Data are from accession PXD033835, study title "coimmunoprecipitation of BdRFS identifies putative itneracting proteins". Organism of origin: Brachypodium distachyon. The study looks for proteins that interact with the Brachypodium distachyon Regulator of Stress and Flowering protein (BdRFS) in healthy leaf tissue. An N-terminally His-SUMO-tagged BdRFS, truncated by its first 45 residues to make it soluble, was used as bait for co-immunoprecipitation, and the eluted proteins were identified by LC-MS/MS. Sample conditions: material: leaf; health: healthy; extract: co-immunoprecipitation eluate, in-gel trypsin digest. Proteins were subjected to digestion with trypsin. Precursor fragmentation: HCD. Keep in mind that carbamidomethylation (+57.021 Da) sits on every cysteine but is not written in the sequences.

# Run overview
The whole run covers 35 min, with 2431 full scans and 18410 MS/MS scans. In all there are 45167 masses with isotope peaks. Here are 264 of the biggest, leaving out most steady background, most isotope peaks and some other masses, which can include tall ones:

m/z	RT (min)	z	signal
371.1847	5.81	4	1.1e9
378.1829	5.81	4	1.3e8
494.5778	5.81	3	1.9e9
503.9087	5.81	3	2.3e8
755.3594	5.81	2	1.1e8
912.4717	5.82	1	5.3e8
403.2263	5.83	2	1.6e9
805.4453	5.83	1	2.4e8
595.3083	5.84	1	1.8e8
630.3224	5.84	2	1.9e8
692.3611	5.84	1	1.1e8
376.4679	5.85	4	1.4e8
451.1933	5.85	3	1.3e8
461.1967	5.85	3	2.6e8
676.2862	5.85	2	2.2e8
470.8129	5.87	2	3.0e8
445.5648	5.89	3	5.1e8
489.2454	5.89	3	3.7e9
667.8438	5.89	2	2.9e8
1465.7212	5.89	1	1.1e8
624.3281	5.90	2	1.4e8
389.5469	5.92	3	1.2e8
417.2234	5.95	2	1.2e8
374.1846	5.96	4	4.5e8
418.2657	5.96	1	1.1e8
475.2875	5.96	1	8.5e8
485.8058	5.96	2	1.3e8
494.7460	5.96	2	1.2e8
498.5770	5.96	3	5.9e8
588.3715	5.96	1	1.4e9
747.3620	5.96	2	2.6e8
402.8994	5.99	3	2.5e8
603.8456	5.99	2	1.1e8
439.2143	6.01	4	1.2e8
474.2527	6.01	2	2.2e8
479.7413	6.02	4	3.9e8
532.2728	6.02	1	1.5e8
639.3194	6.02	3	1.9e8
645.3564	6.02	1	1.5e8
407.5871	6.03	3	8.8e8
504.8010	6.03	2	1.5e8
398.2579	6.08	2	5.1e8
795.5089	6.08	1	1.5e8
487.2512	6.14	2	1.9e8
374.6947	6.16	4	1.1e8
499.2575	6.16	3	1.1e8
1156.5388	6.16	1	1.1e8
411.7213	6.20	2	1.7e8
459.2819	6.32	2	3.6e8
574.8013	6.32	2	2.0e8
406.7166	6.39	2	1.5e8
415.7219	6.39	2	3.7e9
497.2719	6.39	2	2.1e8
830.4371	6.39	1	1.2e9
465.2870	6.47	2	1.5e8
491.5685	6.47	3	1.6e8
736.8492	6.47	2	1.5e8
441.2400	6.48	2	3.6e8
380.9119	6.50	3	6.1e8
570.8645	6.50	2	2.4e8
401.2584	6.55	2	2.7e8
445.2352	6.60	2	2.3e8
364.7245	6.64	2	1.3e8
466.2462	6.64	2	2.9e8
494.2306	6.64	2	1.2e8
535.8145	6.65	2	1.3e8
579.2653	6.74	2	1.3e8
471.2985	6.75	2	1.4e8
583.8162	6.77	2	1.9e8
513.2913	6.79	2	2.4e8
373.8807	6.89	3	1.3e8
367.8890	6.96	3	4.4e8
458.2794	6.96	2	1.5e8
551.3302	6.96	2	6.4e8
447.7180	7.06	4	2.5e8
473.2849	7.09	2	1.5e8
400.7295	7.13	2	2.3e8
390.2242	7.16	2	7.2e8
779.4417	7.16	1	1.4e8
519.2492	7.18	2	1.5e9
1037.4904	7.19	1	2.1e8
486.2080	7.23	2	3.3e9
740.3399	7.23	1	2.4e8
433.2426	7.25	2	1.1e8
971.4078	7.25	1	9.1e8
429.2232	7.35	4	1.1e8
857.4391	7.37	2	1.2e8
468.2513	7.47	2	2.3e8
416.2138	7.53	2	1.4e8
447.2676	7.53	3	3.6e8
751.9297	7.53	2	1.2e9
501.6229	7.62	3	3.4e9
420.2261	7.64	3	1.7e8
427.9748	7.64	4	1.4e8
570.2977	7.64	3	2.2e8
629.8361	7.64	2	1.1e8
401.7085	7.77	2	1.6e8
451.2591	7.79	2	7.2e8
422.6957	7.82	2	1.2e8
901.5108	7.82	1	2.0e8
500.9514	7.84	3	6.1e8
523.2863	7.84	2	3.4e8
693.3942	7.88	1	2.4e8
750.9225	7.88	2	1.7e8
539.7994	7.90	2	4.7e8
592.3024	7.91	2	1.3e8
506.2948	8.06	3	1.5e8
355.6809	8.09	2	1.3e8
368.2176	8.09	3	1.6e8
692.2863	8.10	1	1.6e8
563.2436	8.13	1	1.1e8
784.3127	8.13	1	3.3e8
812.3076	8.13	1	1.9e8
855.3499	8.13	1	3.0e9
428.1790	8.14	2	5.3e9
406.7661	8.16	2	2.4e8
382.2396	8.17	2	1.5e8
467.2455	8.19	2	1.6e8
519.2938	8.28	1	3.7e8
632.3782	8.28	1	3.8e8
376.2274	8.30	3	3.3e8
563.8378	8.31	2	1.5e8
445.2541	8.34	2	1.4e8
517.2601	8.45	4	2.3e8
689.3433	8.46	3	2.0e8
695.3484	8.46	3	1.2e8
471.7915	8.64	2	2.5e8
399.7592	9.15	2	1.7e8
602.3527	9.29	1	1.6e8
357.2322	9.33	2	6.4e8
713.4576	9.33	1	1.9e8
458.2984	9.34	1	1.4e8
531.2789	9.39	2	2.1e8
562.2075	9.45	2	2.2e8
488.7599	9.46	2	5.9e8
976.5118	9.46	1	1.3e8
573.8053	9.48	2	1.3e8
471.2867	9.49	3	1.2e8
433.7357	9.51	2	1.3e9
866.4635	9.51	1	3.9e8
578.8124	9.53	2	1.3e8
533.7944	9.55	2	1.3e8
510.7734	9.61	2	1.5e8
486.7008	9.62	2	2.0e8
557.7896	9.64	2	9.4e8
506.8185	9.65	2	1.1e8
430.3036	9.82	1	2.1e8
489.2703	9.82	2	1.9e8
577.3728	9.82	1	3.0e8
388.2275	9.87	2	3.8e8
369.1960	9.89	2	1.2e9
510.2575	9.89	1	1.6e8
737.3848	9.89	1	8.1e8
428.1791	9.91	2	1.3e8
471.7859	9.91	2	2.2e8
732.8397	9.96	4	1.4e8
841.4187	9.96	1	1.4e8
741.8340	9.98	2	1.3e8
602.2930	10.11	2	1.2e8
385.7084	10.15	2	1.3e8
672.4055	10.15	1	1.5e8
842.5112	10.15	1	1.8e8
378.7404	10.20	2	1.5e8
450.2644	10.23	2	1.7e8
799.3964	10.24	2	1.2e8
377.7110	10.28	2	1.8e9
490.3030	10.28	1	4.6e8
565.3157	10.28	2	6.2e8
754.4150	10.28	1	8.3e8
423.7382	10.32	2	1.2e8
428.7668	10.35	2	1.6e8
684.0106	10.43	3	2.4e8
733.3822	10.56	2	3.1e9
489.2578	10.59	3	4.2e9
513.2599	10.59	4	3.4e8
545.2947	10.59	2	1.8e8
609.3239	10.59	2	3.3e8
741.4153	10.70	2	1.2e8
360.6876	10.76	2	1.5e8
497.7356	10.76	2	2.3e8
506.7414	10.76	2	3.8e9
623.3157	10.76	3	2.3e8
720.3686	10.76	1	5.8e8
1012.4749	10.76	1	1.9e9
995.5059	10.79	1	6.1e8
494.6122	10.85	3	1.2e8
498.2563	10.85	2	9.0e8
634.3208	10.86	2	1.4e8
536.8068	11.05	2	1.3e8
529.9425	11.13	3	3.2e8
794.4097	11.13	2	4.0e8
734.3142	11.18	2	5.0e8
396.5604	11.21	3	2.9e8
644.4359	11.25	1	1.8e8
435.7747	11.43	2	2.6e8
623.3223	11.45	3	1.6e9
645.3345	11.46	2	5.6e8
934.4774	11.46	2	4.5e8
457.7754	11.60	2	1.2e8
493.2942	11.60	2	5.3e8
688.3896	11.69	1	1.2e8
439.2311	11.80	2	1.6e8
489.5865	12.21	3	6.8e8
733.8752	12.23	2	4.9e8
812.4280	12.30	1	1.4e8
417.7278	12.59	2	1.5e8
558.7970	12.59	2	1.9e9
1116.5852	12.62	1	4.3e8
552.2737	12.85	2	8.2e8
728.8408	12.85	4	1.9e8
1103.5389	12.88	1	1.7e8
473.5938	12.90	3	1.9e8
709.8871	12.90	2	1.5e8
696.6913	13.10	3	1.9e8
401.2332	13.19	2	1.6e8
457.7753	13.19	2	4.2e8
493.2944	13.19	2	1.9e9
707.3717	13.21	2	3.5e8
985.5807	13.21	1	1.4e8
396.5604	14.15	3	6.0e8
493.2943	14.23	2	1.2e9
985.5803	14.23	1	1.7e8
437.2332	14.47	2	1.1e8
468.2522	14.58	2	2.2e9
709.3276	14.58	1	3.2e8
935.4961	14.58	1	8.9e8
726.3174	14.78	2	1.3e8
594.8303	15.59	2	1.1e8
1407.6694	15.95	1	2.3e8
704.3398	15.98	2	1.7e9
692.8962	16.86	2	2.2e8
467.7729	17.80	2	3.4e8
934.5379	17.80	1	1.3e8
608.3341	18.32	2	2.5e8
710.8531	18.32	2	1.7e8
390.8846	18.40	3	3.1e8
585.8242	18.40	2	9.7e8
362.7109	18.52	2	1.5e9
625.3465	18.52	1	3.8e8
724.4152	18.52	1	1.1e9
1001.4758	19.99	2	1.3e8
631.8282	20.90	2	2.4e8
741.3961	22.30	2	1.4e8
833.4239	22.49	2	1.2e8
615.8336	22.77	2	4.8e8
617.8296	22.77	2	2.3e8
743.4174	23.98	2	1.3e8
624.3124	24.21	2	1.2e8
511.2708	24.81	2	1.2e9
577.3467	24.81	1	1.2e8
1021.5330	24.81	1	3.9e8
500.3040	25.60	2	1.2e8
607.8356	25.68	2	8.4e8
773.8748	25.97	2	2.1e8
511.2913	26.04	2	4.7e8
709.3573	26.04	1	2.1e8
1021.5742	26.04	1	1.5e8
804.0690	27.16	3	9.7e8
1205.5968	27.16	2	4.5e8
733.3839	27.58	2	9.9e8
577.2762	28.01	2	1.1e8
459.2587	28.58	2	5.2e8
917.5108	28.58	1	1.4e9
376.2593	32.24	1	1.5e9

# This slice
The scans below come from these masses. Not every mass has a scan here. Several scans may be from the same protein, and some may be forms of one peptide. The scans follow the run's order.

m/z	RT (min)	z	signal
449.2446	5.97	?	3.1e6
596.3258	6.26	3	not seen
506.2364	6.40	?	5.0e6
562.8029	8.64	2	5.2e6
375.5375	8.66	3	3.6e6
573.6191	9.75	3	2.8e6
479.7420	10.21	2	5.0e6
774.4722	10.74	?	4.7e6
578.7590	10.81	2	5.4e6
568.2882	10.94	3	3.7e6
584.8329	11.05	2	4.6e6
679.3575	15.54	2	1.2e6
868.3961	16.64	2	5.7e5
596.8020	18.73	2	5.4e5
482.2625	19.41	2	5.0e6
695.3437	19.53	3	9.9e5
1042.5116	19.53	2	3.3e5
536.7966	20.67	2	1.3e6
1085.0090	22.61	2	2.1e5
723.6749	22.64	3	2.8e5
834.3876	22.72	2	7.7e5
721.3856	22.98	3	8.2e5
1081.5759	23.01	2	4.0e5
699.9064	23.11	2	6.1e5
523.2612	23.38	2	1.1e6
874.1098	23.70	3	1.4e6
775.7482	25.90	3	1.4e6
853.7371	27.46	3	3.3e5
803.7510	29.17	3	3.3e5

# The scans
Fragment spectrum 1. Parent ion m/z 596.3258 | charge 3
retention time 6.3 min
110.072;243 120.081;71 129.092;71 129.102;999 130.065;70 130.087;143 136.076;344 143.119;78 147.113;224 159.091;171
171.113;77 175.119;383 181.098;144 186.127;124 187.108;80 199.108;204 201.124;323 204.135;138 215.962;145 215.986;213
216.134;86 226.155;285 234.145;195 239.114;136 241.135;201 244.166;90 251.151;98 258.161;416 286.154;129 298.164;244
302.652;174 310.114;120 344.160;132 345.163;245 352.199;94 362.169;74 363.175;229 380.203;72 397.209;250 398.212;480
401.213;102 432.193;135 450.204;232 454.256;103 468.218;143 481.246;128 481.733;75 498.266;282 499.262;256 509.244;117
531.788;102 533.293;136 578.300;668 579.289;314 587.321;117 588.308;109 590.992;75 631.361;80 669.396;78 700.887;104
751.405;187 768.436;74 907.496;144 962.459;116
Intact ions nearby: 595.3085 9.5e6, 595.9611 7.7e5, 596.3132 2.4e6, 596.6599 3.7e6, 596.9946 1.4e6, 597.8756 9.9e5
Candidates:
- WVTHIKDSPKPPPER (firm)
Matched peaks: y1 at 175.119; y3 at 401.213; y4 at 498.266; y5++ at 298.164; y8 at 907.496; y8++ at 454.256; y12++ at 700.887; y13++ at 751.405; b2 at 286.154; y4-NH3 at 481.246; y5-NH3 at 578.300; b10-NH3++ at 588.308; a2 at 258.161; internal-THI at 352.199; imm. H at 110.072; imm. W at 159.091

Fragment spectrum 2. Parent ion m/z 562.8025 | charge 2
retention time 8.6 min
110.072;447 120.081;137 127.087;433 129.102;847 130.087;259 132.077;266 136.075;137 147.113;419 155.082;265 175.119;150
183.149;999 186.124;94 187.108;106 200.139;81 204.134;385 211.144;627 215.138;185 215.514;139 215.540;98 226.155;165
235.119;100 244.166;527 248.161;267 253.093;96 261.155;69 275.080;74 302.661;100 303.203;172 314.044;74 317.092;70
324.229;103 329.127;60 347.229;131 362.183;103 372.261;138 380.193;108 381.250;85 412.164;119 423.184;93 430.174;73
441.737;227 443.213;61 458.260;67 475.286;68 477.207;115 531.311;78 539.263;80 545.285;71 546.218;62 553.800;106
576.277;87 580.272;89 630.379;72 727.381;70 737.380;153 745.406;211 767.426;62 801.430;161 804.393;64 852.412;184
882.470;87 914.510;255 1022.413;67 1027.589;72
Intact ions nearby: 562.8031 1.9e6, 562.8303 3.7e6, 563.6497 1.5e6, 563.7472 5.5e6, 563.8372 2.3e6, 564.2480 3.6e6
Candidates:
- ELHDVVEVGK (firm)
Matched peaks: y1 at 147.113; y2 at 204.134; y3 at 303.203; y5 at 531.311; y6 at 630.379; y7 at 745.406; y8 at 882.470; y8++ at 441.737; b3 at 380.193; y1-H2O at 129.102; y1-NH3 at 130.087; y2-H2O at 186.124; y2-NH3 at 187.108; b3-H2O at 362.183; b4-H2O at 477.207; b5-H2O at 576.277; b7-H2O at 804.393; a2 at 215.138; precursor-H2O++ at 553.800; internal-DVVE at 443.213; imm. H at 110.072
Probably co-isolated: NCDDFQVTK/2 at m/z 563.75, with y2 at 248.161; b2 at 275.080; y3 at 347.229; y4 at 475.286; y6 at 737.380; y7 at 852.412

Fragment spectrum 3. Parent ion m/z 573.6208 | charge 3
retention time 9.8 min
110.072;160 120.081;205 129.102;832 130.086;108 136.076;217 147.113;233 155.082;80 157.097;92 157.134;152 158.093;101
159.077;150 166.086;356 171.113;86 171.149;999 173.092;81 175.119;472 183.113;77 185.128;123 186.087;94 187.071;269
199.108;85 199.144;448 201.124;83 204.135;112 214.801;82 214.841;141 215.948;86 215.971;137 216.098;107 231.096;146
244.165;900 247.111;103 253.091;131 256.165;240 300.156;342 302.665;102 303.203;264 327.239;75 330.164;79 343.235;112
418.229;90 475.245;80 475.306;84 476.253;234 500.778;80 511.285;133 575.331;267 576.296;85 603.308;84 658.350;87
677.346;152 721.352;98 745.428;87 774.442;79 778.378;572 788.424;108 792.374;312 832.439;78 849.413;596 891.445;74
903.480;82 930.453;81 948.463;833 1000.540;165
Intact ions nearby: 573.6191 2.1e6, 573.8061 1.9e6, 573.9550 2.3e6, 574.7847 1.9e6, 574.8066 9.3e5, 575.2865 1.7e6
Candidates:
- VM(ox)ANADTPEDALTARK (good)
Matched peaks: y1 at 147.113; y4 at 475.306; y7 at 774.442; y8 at 903.480; y9 at 1000.540; y9++ at 500.778; b2 at 247.111; y1-H2O at 129.102; y1-NH3 at 130.086; b2-CH4SO at 183.113
Probably co-isolated: VVGVDTTGDGVK/2 at m/z 573.81, with b2 at 199.144; b3 at 256.165; y3 at 303.203; y4 at 418.229; y6 at 576.296; y7 at 677.346; y8 at 792.374; y9 at 891.445; y10 at 948.463

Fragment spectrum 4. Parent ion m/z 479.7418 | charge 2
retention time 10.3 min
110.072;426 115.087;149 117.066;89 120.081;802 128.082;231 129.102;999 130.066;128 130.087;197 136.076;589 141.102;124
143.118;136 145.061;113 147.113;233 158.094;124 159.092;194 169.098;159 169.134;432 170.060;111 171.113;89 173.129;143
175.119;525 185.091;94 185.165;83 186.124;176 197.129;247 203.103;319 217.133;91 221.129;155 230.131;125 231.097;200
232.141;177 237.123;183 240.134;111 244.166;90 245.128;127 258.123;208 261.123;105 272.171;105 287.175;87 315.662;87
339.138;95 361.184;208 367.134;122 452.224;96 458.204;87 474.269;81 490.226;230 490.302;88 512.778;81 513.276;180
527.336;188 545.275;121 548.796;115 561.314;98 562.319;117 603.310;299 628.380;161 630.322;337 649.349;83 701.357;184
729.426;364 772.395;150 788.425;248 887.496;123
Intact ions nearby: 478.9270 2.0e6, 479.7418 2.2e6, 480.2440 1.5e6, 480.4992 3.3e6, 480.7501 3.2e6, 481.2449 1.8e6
Candidates:
- WAAPVSDGR (firm)
Matched peaks: y1 at 175.119; y2 at 232.141; y6 at 630.322; y6++ at 315.662; y7 at 701.357; y8 at 772.395; b2 at 258.123; y1-NH3 at 158.094; a2 at 230.131; imm. W at 159.092

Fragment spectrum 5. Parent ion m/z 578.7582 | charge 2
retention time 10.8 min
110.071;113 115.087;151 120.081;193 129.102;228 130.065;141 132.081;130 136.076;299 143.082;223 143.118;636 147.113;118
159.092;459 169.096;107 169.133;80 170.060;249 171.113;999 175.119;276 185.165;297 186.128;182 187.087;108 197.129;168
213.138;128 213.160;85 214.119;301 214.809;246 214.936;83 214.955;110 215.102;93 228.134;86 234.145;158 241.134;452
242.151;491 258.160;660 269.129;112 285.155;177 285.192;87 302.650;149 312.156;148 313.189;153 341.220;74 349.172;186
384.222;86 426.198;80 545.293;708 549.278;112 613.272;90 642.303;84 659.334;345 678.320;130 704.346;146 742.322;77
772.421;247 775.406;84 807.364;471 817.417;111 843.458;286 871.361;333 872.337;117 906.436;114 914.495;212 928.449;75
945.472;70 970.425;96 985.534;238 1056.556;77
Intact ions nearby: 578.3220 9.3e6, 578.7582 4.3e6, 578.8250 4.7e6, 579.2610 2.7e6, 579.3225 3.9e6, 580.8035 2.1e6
Candidates:
- WVEEYM(ox)GAR (firm)
Matched peaks: y1 at 175.119; y5 at 613.272; y6 at 742.322; y7 at 871.361; y8 at 970.425; y5-CH4SO at 549.278; y6-CH4SO at 678.320; y7-CH4SO at 807.364; y8-CH4SO at 906.436; a2 at 258.160; imm. Y at 136.076; imm. W at 159.092
Probably co-isolated: VAAAALNPVDSK/2 at m/z 578.32, with y1 at 147.113; b2 at 171.113; y2 at 234.145; b3 at 242.151; b4 at 313.189; y3 at 349.172; b5 at 384.222; y5 at 545.293; y6 at 659.334; y7 at 772.421; y8 at 843.458; y9 at 914.495; y10 at 985.534

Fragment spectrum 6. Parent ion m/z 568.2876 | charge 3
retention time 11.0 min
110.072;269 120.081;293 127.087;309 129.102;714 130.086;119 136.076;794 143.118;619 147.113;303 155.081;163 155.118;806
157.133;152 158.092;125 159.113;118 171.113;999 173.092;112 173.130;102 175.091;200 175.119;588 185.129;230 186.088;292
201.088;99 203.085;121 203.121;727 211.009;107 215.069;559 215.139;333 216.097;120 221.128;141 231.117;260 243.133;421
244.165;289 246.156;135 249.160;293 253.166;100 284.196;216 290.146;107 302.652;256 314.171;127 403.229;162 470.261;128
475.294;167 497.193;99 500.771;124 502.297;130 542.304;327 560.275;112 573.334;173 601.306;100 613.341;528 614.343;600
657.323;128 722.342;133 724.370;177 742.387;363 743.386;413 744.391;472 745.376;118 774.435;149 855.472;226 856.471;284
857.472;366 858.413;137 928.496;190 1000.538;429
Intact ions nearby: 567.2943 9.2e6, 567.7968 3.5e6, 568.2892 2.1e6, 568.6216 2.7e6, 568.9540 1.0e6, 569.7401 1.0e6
Compared with scan 3, the neutral mass is about 16.00 Da lighter. Recurring here: that scan's y1, y4, y7, y9 and y9++. Shifted by that mass: that scan's b2 to 231.117.
Candidates:
- VMANADTPEDALTARK (good)
Matched peaks: y1 at 147.113; y4 at 475.294; y7 at 774.435; y9 at 1000.538; y9++ at 500.771; b2 at 231.117; y1-H2O at 129.102; y1-NH3 at 130.086; a2 at 203.121

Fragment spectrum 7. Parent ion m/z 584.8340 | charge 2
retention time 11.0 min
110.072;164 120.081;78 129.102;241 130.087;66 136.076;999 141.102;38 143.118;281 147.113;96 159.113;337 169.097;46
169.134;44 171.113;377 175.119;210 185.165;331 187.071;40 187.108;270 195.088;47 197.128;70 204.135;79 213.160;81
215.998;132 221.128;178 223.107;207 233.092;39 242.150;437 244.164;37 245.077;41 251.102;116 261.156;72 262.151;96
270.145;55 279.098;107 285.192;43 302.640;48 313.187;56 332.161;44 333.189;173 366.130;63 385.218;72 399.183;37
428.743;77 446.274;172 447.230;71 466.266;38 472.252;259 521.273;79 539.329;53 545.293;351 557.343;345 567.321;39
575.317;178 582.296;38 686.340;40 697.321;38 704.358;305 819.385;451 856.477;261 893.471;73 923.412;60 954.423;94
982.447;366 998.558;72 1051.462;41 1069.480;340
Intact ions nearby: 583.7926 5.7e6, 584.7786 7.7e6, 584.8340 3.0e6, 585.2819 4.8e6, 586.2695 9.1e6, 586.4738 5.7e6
Candidates:
- AVAAPTIPATEK (fair)
Matched peaks: y1 at 147.113; y5 at 545.293; y8 at 856.477; y8++ at 428.743; y10 at 998.558; b2 at 171.113; b3 at 242.150; b4 at 313.187; y1-H2O at 129.102; y1-NH3 at 130.087; a2 at 143.118; a4 at 285.192; internal-APT at 270.145
Probably co-isolated: VSYDEELASR/2 at m/z 584.78, with y1 at 175.119; b2 at 187.108; y2 at 262.151; y3 at 333.189; y4 at 446.274; y5 at 575.317; y6 at 704.358; y7 at 819.385; y8 at 982.447; y9 at 1069.480

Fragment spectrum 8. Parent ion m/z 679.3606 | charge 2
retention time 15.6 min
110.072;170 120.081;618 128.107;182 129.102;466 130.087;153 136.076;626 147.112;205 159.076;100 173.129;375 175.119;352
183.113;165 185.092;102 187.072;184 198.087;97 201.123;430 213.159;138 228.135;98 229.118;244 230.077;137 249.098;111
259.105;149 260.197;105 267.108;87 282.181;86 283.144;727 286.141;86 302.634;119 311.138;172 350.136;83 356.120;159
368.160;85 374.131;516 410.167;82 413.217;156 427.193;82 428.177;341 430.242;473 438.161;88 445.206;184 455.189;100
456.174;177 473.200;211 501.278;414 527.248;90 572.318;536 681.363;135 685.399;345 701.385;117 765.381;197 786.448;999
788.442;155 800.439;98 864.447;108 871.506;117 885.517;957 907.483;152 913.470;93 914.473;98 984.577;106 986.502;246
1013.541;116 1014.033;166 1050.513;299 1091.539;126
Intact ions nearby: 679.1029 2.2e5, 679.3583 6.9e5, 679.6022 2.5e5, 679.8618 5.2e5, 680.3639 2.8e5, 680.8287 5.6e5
Candidates:
- SGNDVVTLAAPGTR (firm)
Matched peaks: y1 at 175.119; y4 at 430.242; y5 at 501.278; y6 at 572.318; y7 at 685.399; y8 at 786.448; y9 at 885.517; y10 at 984.577; b3 at 259.105; b4 at 374.131; b5 at 473.200; y4-NH3 at 413.217; b4-H2O at 356.120; b5-H2O at 455.189; b5-NH3 at 456.174; a5 at 445.206

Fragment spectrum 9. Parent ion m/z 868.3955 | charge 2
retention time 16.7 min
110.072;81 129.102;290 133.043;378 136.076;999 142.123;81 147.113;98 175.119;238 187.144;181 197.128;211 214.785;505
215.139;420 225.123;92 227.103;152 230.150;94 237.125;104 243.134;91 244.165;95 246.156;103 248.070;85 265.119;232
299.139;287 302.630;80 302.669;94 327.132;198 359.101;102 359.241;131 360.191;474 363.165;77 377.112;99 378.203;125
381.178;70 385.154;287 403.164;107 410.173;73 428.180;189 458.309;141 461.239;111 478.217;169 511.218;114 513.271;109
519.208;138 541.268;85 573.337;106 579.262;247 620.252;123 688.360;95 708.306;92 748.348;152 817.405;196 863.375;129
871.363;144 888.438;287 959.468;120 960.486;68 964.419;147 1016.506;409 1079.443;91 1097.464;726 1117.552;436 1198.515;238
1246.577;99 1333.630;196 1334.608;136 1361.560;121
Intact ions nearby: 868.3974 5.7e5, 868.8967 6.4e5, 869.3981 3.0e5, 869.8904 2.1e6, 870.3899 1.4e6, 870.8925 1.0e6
Candidates:
- ELCSETGAAEDDVLAR (firm)
Matched peaks: y1 at 175.119; y2 at 246.156; y3 at 359.241; y4 at 458.309; y5 at 573.337; y6 at 688.360; y7 at 817.405; y8 at 888.438; y9 at 959.468; y10 at 1016.506; y11 at 1117.552; y12 at 1246.577; y13 at 1333.630; b2 at 243.134; b3 at 403.164; b2-H2O at 225.123; b3-H2O at 385.154; a2 at 215.139; internal-CSE-H2O at 359.101; internal-CSE at 377.112; imm. C(cam) at 133.043

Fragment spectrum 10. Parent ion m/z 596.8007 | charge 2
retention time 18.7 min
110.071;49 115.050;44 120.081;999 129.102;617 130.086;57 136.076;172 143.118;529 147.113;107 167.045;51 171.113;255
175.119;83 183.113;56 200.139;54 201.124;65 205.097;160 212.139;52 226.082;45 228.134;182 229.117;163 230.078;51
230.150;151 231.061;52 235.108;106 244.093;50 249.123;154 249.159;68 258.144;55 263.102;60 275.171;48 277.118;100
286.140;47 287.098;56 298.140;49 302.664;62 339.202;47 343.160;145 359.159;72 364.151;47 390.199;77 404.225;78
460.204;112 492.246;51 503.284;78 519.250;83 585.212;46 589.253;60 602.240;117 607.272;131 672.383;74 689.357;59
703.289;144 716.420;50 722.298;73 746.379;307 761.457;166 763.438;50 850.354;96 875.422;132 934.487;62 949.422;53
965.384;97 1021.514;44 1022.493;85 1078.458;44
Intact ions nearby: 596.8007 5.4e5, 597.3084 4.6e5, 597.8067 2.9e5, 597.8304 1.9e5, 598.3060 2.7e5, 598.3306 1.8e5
Candidates:
- GIFEGGLDATGR (firm)
Matched peaks: y1 at 175.119; y4 at 404.225; y5 at 519.250; y7 at 689.357; y8 at 746.379; y9 at 875.422; y10 at 1022.493; b2 at 171.113; a2 at 143.118; internal-EGG-H2O at 226.082; internal-GGL at 228.134; internal-EGG at 244.093; internal-GLD at 286.140; internal-GGLD at 343.160; internal-IFE at 390.199; imm. F at 120.081

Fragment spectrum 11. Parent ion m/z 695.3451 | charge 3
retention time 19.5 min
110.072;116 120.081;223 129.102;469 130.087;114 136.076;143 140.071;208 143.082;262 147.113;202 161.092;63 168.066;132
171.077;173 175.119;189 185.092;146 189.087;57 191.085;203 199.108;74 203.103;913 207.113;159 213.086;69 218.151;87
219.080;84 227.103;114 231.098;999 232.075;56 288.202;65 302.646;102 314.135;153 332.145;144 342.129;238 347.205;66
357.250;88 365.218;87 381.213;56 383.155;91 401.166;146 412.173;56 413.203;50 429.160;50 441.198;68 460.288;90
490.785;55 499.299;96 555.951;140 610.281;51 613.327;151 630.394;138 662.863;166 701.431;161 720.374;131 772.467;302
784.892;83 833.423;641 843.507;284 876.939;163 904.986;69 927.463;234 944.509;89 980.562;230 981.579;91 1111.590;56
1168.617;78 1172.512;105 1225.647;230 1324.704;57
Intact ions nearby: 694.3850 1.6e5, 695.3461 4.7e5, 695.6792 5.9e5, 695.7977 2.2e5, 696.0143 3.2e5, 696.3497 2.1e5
Candidates:
- TETSPEDVGGMHAAAGILTAR (firm)
Matched peaks: y1 at 175.119; y3 at 347.205; y4 at 460.288; y6 at 630.394; y7 at 701.431; y8 at 772.467; y9 at 843.507; y10 at 980.562; y10++ at 490.785; y12 at 1168.617; y13 at 1225.647; y13++ at 613.327; y14 at 1324.704; y14++ at 662.863; y15++ at 720.374; y16++ at 784.892; y17++ at 833.423; y18++ at 876.939; y19++ at 927.463; b2 at 231.098; b3 at 332.145; b2-H2O at 213.086; b3-H2O at 314.135; b4-H2O at 401.166; a2 at 203.103; internal-AA at 143.082; internal-TS-CO at 161.092; internal-TS-H2O at 171.077; internal-SP at 185.092; internal-TS at 189.087; internal-PE-CO at 199.108; internal-PE at 227.103; internal-PED at 342.129; internal-SPED at 429.160; internal-PEDV at 441.198; imm. H at 110.072

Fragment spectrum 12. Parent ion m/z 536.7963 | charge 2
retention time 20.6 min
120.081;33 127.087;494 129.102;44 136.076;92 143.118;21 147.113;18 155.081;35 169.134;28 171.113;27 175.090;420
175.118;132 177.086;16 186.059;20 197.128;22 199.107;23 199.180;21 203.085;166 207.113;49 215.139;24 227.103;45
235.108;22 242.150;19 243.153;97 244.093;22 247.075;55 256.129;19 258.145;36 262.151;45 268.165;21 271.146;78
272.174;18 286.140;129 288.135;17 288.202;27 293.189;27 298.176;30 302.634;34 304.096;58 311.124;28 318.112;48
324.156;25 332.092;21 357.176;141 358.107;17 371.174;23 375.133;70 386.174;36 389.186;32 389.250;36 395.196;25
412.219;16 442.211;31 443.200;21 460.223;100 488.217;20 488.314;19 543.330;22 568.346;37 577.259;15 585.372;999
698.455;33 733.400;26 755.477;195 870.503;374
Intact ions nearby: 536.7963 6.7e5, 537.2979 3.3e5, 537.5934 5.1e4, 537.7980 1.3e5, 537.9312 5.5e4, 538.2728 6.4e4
Candidates:
- AMDGLPVTIR (firm)
Matched peaks: y1 at 175.118; y2 at 288.202; y3 at 389.250; y4 at 488.314; y5 at 585.372; y5++ at 293.189; y6 at 698.455; y7 at 755.477; y8 at 870.503; b2 at 203.085; b3 at 318.112; b4 at 375.133; b5 at 488.217; y5-NH3 at 568.346; a2 at 175.090; a5 at 460.223; internal-GL-CO at 143.118; internal-PV-CO at 169.134; internal-GL at 171.113; internal-PV at 197.128; internal-TI at 215.139; internal-MD at 247.075; internal-GLP at 268.165; internal-DGL at 286.140; internal-PVT at 298.176; internal-MDG at 304.096

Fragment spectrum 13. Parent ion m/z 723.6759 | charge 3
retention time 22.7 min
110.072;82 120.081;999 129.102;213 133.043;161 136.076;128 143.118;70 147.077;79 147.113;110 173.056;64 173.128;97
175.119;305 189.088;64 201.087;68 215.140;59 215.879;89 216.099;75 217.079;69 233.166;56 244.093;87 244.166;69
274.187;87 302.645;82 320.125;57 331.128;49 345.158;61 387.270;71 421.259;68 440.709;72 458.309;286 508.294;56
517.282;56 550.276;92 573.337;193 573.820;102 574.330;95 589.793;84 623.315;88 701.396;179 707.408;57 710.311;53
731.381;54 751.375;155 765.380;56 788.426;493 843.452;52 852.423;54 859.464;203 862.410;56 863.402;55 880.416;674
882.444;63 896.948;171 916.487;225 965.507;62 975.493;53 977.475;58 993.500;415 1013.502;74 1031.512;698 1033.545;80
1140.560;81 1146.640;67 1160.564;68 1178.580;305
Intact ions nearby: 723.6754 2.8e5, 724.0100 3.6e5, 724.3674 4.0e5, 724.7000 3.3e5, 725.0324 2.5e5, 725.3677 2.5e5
Candidates:
- SECPAYDVVDAANGFEIRR (good)
Matched peaks: y1 at 175.119; y4 at 573.337; y9 at 1033.545; y9++ at 517.282; y13++ at 731.381; y16++ at 896.948; b2 at 217.079; a2 at 189.088; imm. F at 120.081; imm. C(cam) at 133.043; imm. Y at 136.076
Probably co-isolated: GLLHSDQELFNGASQDALVR/3 at m/z 724.04, with y2 at 274.187; y3 at 387.270; y4 at 458.309; b6 at 623.315; y6 at 701.396; y7 at 788.426; y8 at 859.464; b8 at 880.416; y9 at 916.487; b9 at 993.500; b10 at 1140.560

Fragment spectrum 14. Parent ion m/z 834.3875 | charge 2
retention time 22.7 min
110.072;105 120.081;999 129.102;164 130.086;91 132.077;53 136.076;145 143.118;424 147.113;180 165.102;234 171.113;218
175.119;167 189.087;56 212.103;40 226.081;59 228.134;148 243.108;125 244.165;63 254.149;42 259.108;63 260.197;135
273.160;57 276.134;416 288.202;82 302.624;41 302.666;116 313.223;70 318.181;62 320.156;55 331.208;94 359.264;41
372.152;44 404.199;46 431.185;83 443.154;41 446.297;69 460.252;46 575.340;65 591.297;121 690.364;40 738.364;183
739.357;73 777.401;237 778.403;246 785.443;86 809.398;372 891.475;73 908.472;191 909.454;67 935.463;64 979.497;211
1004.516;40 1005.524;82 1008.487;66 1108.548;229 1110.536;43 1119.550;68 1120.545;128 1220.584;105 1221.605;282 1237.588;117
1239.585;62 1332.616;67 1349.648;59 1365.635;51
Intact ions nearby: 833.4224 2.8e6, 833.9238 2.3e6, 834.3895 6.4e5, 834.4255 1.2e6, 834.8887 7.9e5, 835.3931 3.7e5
Candidates:
- TSNQEEAVAFMEGVR (firm)
Matched peaks: y1 at 175.119; y3 at 331.208; y4 at 460.252; y5 at 591.297; y6 at 738.364; y7 at 809.398; y8 at 908.472; y9 at 979.497; y10 at 1108.548; y11 at 1237.588; y12 at 1365.635; b2 at 189.087; b4 at 431.185; internal-NQE at 372.152; imm. F at 120.081
Probably co-isolated: GIFQTDNISDESVIK/2 at m/z 833.42, with y1 at 147.113; b2 at 171.113; y2 at 260.197; b3 at 318.181; y3 at 359.264; y4 at 446.297; y5 at 575.340; y6 at 690.364; y7 at 777.401; y10 at 1119.550

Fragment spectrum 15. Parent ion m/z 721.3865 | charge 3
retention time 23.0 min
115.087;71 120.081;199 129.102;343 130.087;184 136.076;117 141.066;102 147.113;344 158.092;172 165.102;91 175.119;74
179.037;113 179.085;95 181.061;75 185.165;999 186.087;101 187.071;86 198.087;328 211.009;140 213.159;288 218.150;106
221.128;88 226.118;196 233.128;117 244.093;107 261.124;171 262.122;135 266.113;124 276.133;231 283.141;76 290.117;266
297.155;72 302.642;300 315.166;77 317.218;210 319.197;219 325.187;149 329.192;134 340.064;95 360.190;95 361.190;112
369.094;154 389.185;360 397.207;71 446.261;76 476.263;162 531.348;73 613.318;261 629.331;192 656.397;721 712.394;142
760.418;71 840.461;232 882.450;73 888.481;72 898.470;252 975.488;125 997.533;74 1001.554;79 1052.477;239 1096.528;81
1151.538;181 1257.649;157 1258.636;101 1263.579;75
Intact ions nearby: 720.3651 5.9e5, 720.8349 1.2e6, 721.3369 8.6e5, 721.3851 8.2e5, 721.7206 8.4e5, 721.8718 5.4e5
Candidates:
- VIGEGVEAYDKLQNDLVTAK (good)
Matched peaks: y1 at 147.113; y2 at 218.150; y3 at 319.197; y5 at 531.348; y7 at 760.418; y8 at 888.481; y9 at 1001.554; y18++ at 975.488; b2 at 213.159; y1-H2O at 129.102; y1-NH3 at 130.087; a2 at 185.165; internal-GEG at 244.093; imm. Y at 136.076
Probably co-isolated: NAPYVWVHFPGR/2 at m/z 721.87, with y1 at 175.119; b2 at 186.087; b3 at 283.141; y3 at 329.192; y4 at 476.263; y5 at 613.318; y7 at 898.470; y8 at 997.533; y10 at 1257.649

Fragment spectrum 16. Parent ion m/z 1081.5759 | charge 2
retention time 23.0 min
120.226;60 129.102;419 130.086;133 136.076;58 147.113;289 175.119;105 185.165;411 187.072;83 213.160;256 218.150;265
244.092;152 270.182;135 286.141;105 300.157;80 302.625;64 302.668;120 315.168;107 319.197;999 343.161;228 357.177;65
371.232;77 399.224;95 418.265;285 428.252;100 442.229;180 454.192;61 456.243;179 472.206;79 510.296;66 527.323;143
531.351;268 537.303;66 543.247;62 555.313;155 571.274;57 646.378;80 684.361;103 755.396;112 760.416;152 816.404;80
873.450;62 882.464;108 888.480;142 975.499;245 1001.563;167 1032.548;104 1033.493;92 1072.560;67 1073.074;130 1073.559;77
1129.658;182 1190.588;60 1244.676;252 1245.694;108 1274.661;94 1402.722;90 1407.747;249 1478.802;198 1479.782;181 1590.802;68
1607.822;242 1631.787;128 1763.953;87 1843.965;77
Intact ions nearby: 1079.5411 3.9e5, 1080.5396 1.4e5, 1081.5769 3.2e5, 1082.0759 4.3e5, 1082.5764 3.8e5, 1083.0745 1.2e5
The same neutral mass as scan 15, at another charge and at about the same time. Shared peaks include scan 15's y1, y2, y3, y5, y7, y8, y9 and y18++.
Candidates:
- VIGEGVEAYDKLQNDLVTAK (firm)
Matched peaks: y1 at 147.113; y2 at 218.150; y3 at 319.197; y4 at 418.265; y5 at 531.351; y6 at 646.378; y7 at 760.416; y8 at 888.480; y9 at 1001.563; y10 at 1129.658; y11 at 1244.676; y12 at 1407.747; y13 at 1478.802; y14 at 1607.822; y16++ at 882.464; y18++ at 975.499; b2 at 213.160; b3 at 270.182; b4 at 399.224; b5 at 456.243; b6 at 555.313; b7 at 684.361; b8 at 755.396; b10 at 1033.493; b12 at 1274.661; b13 at 1402.722; b15 at 1631.787; b15++ at 816.404; b17 at 1843.965; y1-H2O at 129.102; y1-NH3 at 130.086; y14-NH3 at 1590.802; y16-H2O++ at 873.450; b6-H2O at 537.303; a2 at 185.165; a4 at 371.232; a5 at 428.252; a6 at 527.323; precursor-H2O++ at 1072.560; internal-GE at 187.072; internal-GEG at 244.092; internal-EGV at 286.141; internal-IGE at 300.157; internal-NDL at 343.161; internal-IGEG at 357.177; internal-NDLV at 442.229; imm. Y at 136.076

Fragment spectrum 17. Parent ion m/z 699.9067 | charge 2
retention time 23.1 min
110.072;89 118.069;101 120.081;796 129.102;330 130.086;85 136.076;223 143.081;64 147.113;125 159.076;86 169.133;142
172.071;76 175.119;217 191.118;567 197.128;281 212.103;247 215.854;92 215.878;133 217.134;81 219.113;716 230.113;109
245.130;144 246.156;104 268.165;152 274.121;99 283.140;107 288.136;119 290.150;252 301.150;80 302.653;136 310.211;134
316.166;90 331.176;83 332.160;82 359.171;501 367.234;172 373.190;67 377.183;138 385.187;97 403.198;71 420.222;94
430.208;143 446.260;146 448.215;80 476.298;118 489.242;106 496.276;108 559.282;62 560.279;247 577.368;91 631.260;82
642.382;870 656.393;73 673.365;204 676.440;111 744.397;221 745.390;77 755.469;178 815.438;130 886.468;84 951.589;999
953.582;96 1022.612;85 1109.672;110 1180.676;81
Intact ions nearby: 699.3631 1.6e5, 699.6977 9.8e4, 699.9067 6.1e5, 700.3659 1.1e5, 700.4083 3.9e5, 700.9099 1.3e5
Candidates:
- AFASAPVIPVAVEK (firm)
Matched peaks: y1 at 147.113; y4 at 446.260; y6 at 642.382; y7 at 755.469; y9 at 951.589; y9++ at 476.298; b2 at 219.113; b3 at 290.150; b4 at 377.183; b5 at 448.215; y1-H2O at 129.102; y1-NH3 at 130.086; b4-H2O at 359.171; b5-H2O at 430.208; a2 at 191.118; a5 at 420.222; internal-AS at 159.076; internal-PV-CO at 169.133; internal-PV at 197.128; internal-ASA-H2O at 212.103; internal-ASA at 230.113; internal-APV at 268.165; internal-PVI at 310.211; internal-PVAV at 367.234; internal-PVAVE at 496.276; internal-PVIPVA at 577.368; imm. F at 120.081

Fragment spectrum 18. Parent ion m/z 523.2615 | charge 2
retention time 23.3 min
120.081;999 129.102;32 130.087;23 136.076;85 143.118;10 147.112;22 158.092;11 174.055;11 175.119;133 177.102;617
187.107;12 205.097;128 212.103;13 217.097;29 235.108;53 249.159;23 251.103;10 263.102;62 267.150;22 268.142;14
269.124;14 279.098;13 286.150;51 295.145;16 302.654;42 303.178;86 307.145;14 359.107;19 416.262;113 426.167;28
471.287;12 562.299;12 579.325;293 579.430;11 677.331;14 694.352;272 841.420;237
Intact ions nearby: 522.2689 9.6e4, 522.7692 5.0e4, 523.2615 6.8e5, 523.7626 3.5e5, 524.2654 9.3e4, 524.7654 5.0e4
Candidates:
- GFFDYIQR (firm)
Matched peaks: y1 at 175.119; y2 at 303.178; y3 at 416.262; y4 at 579.325; y5 at 694.352; y6 at 841.420; b2 at 205.097; y1-NH3 at 158.092; y2-NH3 at 286.150; y4-NH3 at 562.299; y5-NH3 at 677.331; a2 at 177.102; internal-FD-CO at 235.108; internal-DY-CO at 251.103; internal-FD at 263.102; internal-FF-CO at 267.150; internal-DY at 279.098; internal-FF at 295.145; internal-FDY at 426.167; imm. F at 120.081; imm. Y at 136.076

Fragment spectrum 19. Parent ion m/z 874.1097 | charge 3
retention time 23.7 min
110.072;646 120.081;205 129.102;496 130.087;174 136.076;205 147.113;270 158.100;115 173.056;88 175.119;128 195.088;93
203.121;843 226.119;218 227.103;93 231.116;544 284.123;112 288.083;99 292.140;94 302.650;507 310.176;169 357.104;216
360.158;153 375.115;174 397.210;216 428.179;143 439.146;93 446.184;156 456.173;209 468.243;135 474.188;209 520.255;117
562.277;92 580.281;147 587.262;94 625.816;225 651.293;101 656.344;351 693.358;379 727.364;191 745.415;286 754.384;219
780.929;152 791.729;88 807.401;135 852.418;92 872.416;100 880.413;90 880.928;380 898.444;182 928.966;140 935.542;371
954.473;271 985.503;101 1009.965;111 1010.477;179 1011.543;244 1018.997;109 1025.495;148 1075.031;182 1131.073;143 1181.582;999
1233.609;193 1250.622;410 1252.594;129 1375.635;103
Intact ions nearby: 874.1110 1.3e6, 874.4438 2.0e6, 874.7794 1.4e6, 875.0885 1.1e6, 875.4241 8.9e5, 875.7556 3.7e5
Candidates:
- MVEPGHLDQLLHPQFANPGAASYK (firm)
Matched peaks: y1 at 147.113; y2 at 310.176; y3 at 397.210; y4 at 468.243; y7 at 693.358; y8 at 807.401; y10 at 1025.495; y12 at 1250.622; y12++ at 625.816; y17++ at 928.966; y18++ at 985.503; y21++ at 1131.073; y21+++ at 754.384; b2 at 231.116; b3 at 360.158; b6 at 651.293; b11 at 1233.609; y1-H2O at 129.102; y1-NH3 at 130.087; b16-H2O++ at 898.444; a2 at 203.121; internal-GH at 195.088; internal-PQ at 226.119; internal-EP at 227.103; internal-EPG at 284.123; internal-PGH at 292.140; internal-PGHLD at 520.255; imm. H at 110.072; imm. F at 120.081; imm. Y at 136.076

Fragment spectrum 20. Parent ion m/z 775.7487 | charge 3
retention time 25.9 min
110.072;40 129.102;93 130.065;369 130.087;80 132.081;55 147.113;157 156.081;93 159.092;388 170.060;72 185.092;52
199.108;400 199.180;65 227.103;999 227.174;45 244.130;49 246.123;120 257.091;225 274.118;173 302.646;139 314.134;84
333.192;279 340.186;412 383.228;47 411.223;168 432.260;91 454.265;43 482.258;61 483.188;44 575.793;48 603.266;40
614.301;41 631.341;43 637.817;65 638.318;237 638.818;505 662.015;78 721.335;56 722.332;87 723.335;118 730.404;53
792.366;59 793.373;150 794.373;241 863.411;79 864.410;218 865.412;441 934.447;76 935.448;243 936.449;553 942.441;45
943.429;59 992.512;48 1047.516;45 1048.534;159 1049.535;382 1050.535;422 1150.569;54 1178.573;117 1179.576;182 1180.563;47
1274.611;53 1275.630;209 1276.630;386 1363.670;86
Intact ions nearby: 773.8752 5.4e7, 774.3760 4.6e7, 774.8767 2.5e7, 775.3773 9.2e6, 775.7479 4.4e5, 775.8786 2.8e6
Candidates:
- LLDPPLHEFLPEGHVEDIVR (good)
Matched peaks: y5 at 631.341; y6 at 730.404; y10 at 1150.569; y10++ at 575.793; y17++ at 992.512; y17+++ at 662.015; b2 at 227.174; a2 at 199.180; imm. H at 110.072

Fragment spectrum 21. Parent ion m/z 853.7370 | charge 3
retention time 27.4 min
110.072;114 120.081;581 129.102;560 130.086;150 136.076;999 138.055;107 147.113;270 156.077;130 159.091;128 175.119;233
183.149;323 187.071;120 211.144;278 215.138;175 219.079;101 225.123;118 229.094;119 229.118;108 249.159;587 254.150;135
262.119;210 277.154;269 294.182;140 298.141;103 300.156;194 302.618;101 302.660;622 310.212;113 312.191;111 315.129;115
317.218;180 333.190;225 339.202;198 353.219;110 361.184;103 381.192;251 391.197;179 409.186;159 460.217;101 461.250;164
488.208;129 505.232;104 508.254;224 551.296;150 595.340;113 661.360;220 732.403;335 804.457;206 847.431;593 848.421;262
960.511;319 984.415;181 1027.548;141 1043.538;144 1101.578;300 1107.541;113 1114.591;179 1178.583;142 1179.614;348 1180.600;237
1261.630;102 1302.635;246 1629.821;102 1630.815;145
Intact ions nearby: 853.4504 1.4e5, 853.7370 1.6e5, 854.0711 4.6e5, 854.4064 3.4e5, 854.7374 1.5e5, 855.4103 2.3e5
Candidates:
- FGGFVADSDVGEQAAM(ox)LDASLQGTR picked at isotope +1 (firm)
Matched peaks: y1 at 175.119; y3 at 333.190; y4 at 461.250; y6 at 661.360; y7 at 732.403; y8 at 847.431; y9 at 960.511; y10 at 1107.541; y11 at 1178.583; b3 at 262.119; b4 at 409.186; b5 at 508.254; y11-CH4SO at 1114.591; a4 at 381.192; internal-LDA at 300.156; internal-GEQ at 315.129; internal-GGFV at 361.184; imm. F at 120.081

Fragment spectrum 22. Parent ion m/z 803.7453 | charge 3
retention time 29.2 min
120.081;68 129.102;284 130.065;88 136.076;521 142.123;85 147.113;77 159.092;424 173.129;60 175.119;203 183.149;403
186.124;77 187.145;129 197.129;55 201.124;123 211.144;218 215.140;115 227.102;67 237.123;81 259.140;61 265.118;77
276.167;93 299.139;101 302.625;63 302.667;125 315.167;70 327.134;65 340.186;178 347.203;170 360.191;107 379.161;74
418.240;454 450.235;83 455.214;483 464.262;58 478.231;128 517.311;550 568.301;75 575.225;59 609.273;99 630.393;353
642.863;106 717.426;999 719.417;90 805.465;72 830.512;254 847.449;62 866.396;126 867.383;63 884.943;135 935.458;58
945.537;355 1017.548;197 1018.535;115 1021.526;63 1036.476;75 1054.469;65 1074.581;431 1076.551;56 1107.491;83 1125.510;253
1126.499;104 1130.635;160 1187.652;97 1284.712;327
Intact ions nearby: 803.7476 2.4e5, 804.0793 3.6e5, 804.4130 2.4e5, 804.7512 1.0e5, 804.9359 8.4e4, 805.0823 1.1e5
Candidates:
- YKDAMWASTAPIEDISLVAATR (firm)
Matched peaks: y1 at 175.119; y2 at 276.167; y3 at 347.203; y4 at 418.240; y5 at 517.311; y6 at 630.393; y7 at 717.426; y8 at 830.512; y9 at 945.537; y10 at 1074.581; y11 at 1187.652; y12 at 1284.712; y12++ at 642.863; b4 at 478.231; b5 at 609.273; b7 at 866.396; b9 at 1054.469; b10 at 1125.510; y2-NH3 at 259.140; y9-H2O++ at 464.262; b10-H2O at 1107.491; a4 at 450.235; internal-IS-CO at 173.129; internal-PI-CO at 183.149; internal-IS at 201.124; internal-PI at 211.144; internal-KDA at 315.167; internal-PIE at 340.186; internal-PIED at 455.214; internal-PIEDI at 568.301; imm. Y at 136.076; imm. W at 159.092

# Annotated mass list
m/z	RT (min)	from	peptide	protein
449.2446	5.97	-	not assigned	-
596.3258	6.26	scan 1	WVTHIKDSPKPPPER	Probable 6-phosphogluconolactonase (A0A2K2CSK9)
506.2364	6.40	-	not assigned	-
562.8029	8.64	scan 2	ELHDVVEVGK	Phytocyanin domain-containing protein (A0A0Q3F9R4)
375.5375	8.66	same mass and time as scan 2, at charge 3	ELHDVVEVGK	Phytocyanin domain-containing protein (A0A0Q3F9R4)
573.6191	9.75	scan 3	VM(ox)ANADTPEDALTARK	Pyruvate, phosphate dikinase (A0A0Q3J0Y5)
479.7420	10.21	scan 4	WAAPVSDGR	Heme-binding protein 2 (I1HD73)
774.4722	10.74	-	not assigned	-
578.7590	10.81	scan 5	WVEEYM(ox)GAR	Pyruvate, phosphate dikinase (A0A0Q3J0Y5)
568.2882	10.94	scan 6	VMANADTPEDALTARK	Pyruvate, phosphate dikinase (A0A0Q3J0Y5)
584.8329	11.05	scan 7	AVAAPTIPATEK (uncertain)	Pyruvate, phosphate dikinase (A0A0Q3J0Y5), if the peptide is right
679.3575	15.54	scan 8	SGNDVVTLAAPGTR	Phytocyanin domain-containing protein (A0A0Q3F9R4)
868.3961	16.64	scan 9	ELCSETGAAEDDVLAR	Pyruvate, phosphate dikinase (A0A0Q3J0Y5)
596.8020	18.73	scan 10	GIFEGGLDATGR	Coatomer subunit alpha (I1HTL7)
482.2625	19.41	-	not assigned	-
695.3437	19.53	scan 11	TETSPEDVGGMHAAAGILTAR	Pyruvate, phosphate dikinase (A0A0Q3J0Y5)
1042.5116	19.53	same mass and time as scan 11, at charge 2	TETSPEDVGGMHAAAGILTAR	Pyruvate, phosphate dikinase (A0A0Q3J0Y5)
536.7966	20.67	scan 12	AMDGLPVTIR	Pyruvate, phosphate dikinase (A0A0Q3J0Y5)
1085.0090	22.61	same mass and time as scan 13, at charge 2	SECPAYDVVDAANGFEIRR	Heme-binding protein 2 (I1HD73)
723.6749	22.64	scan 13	SECPAYDVVDAANGFEIRR	Heme-binding protein 2 (I1HD73)
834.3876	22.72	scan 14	TSNQEEAVAFMEGVR	Uncharacterized protein (I1IVX7)
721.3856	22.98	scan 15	VIGEGVEAYDKLQNDLVTAK	Uncharacterized protein (I1IVX7)
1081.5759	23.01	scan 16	VIGEGVEAYDKLQNDLVTAK	Uncharacterized protein (I1IVX7)
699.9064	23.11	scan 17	AFASAPVIPVAVEK	Coatomer subunit alpha (I1HTL7)
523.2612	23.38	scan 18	GFFDYIQR	Uncharacterized protein (I1IVX7)
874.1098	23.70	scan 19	MVEPGHLDQLLHPQFANPGAASYK	Pyruvate, phosphate dikinase (A0A0Q3J0Y5)
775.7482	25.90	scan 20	LLDPPLHEFLPEGHVEDIVR	Pyruvate, phosphate dikinase (A0A0Q3J0Y5)
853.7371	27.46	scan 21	FGGFVADSDVGEQAAM(ox)LDASLQGTR picked at isotope +1	Heme-binding protein 2 (I1HD73)
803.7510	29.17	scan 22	YKDAMWASTAPIEDISLVAATR	Heme-binding protein 2 (I1HD73)

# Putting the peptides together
- Scans 2 and 8: 2 peptides of Phytocyanin domain-containing protein (LOC100839311, A0A0Q3F9R4). These scans cover residues 67-76 and 93-106 of its 174 residues.
- Scans 3, 5, 6, 9, 11, 12, 19 and 20: 7 peptides of Pyruvate, phosphate dikinase (LOC100840523, A0A0Q3J0Y5). These scans cover residues 144-152, 438-461, 502-522, 609-624 and 682-727 of its 946 residues. Scan 7 may belong here too.
- Scans 4, 13, 21 and 22: 4 peptides of Heme-binding protein 2 (LOC100845676, I1HD73). These scans cover residues 30-70 and 148-181 of its 220 residues.
- Scans 10 and 17: 2 peptides of Coatomer subunit alpha (LOC100841413, I1HTL7). These scans cover residues 816-827 and 970-983 of its 1219 residues.
- Scans 14, 15, 16 and 18: 3 peptides of Uncharacterized protein (LOC100822708, I1IVX7). These scans cover residues 129-136, 164-183 and 225-239 of its 248 residues.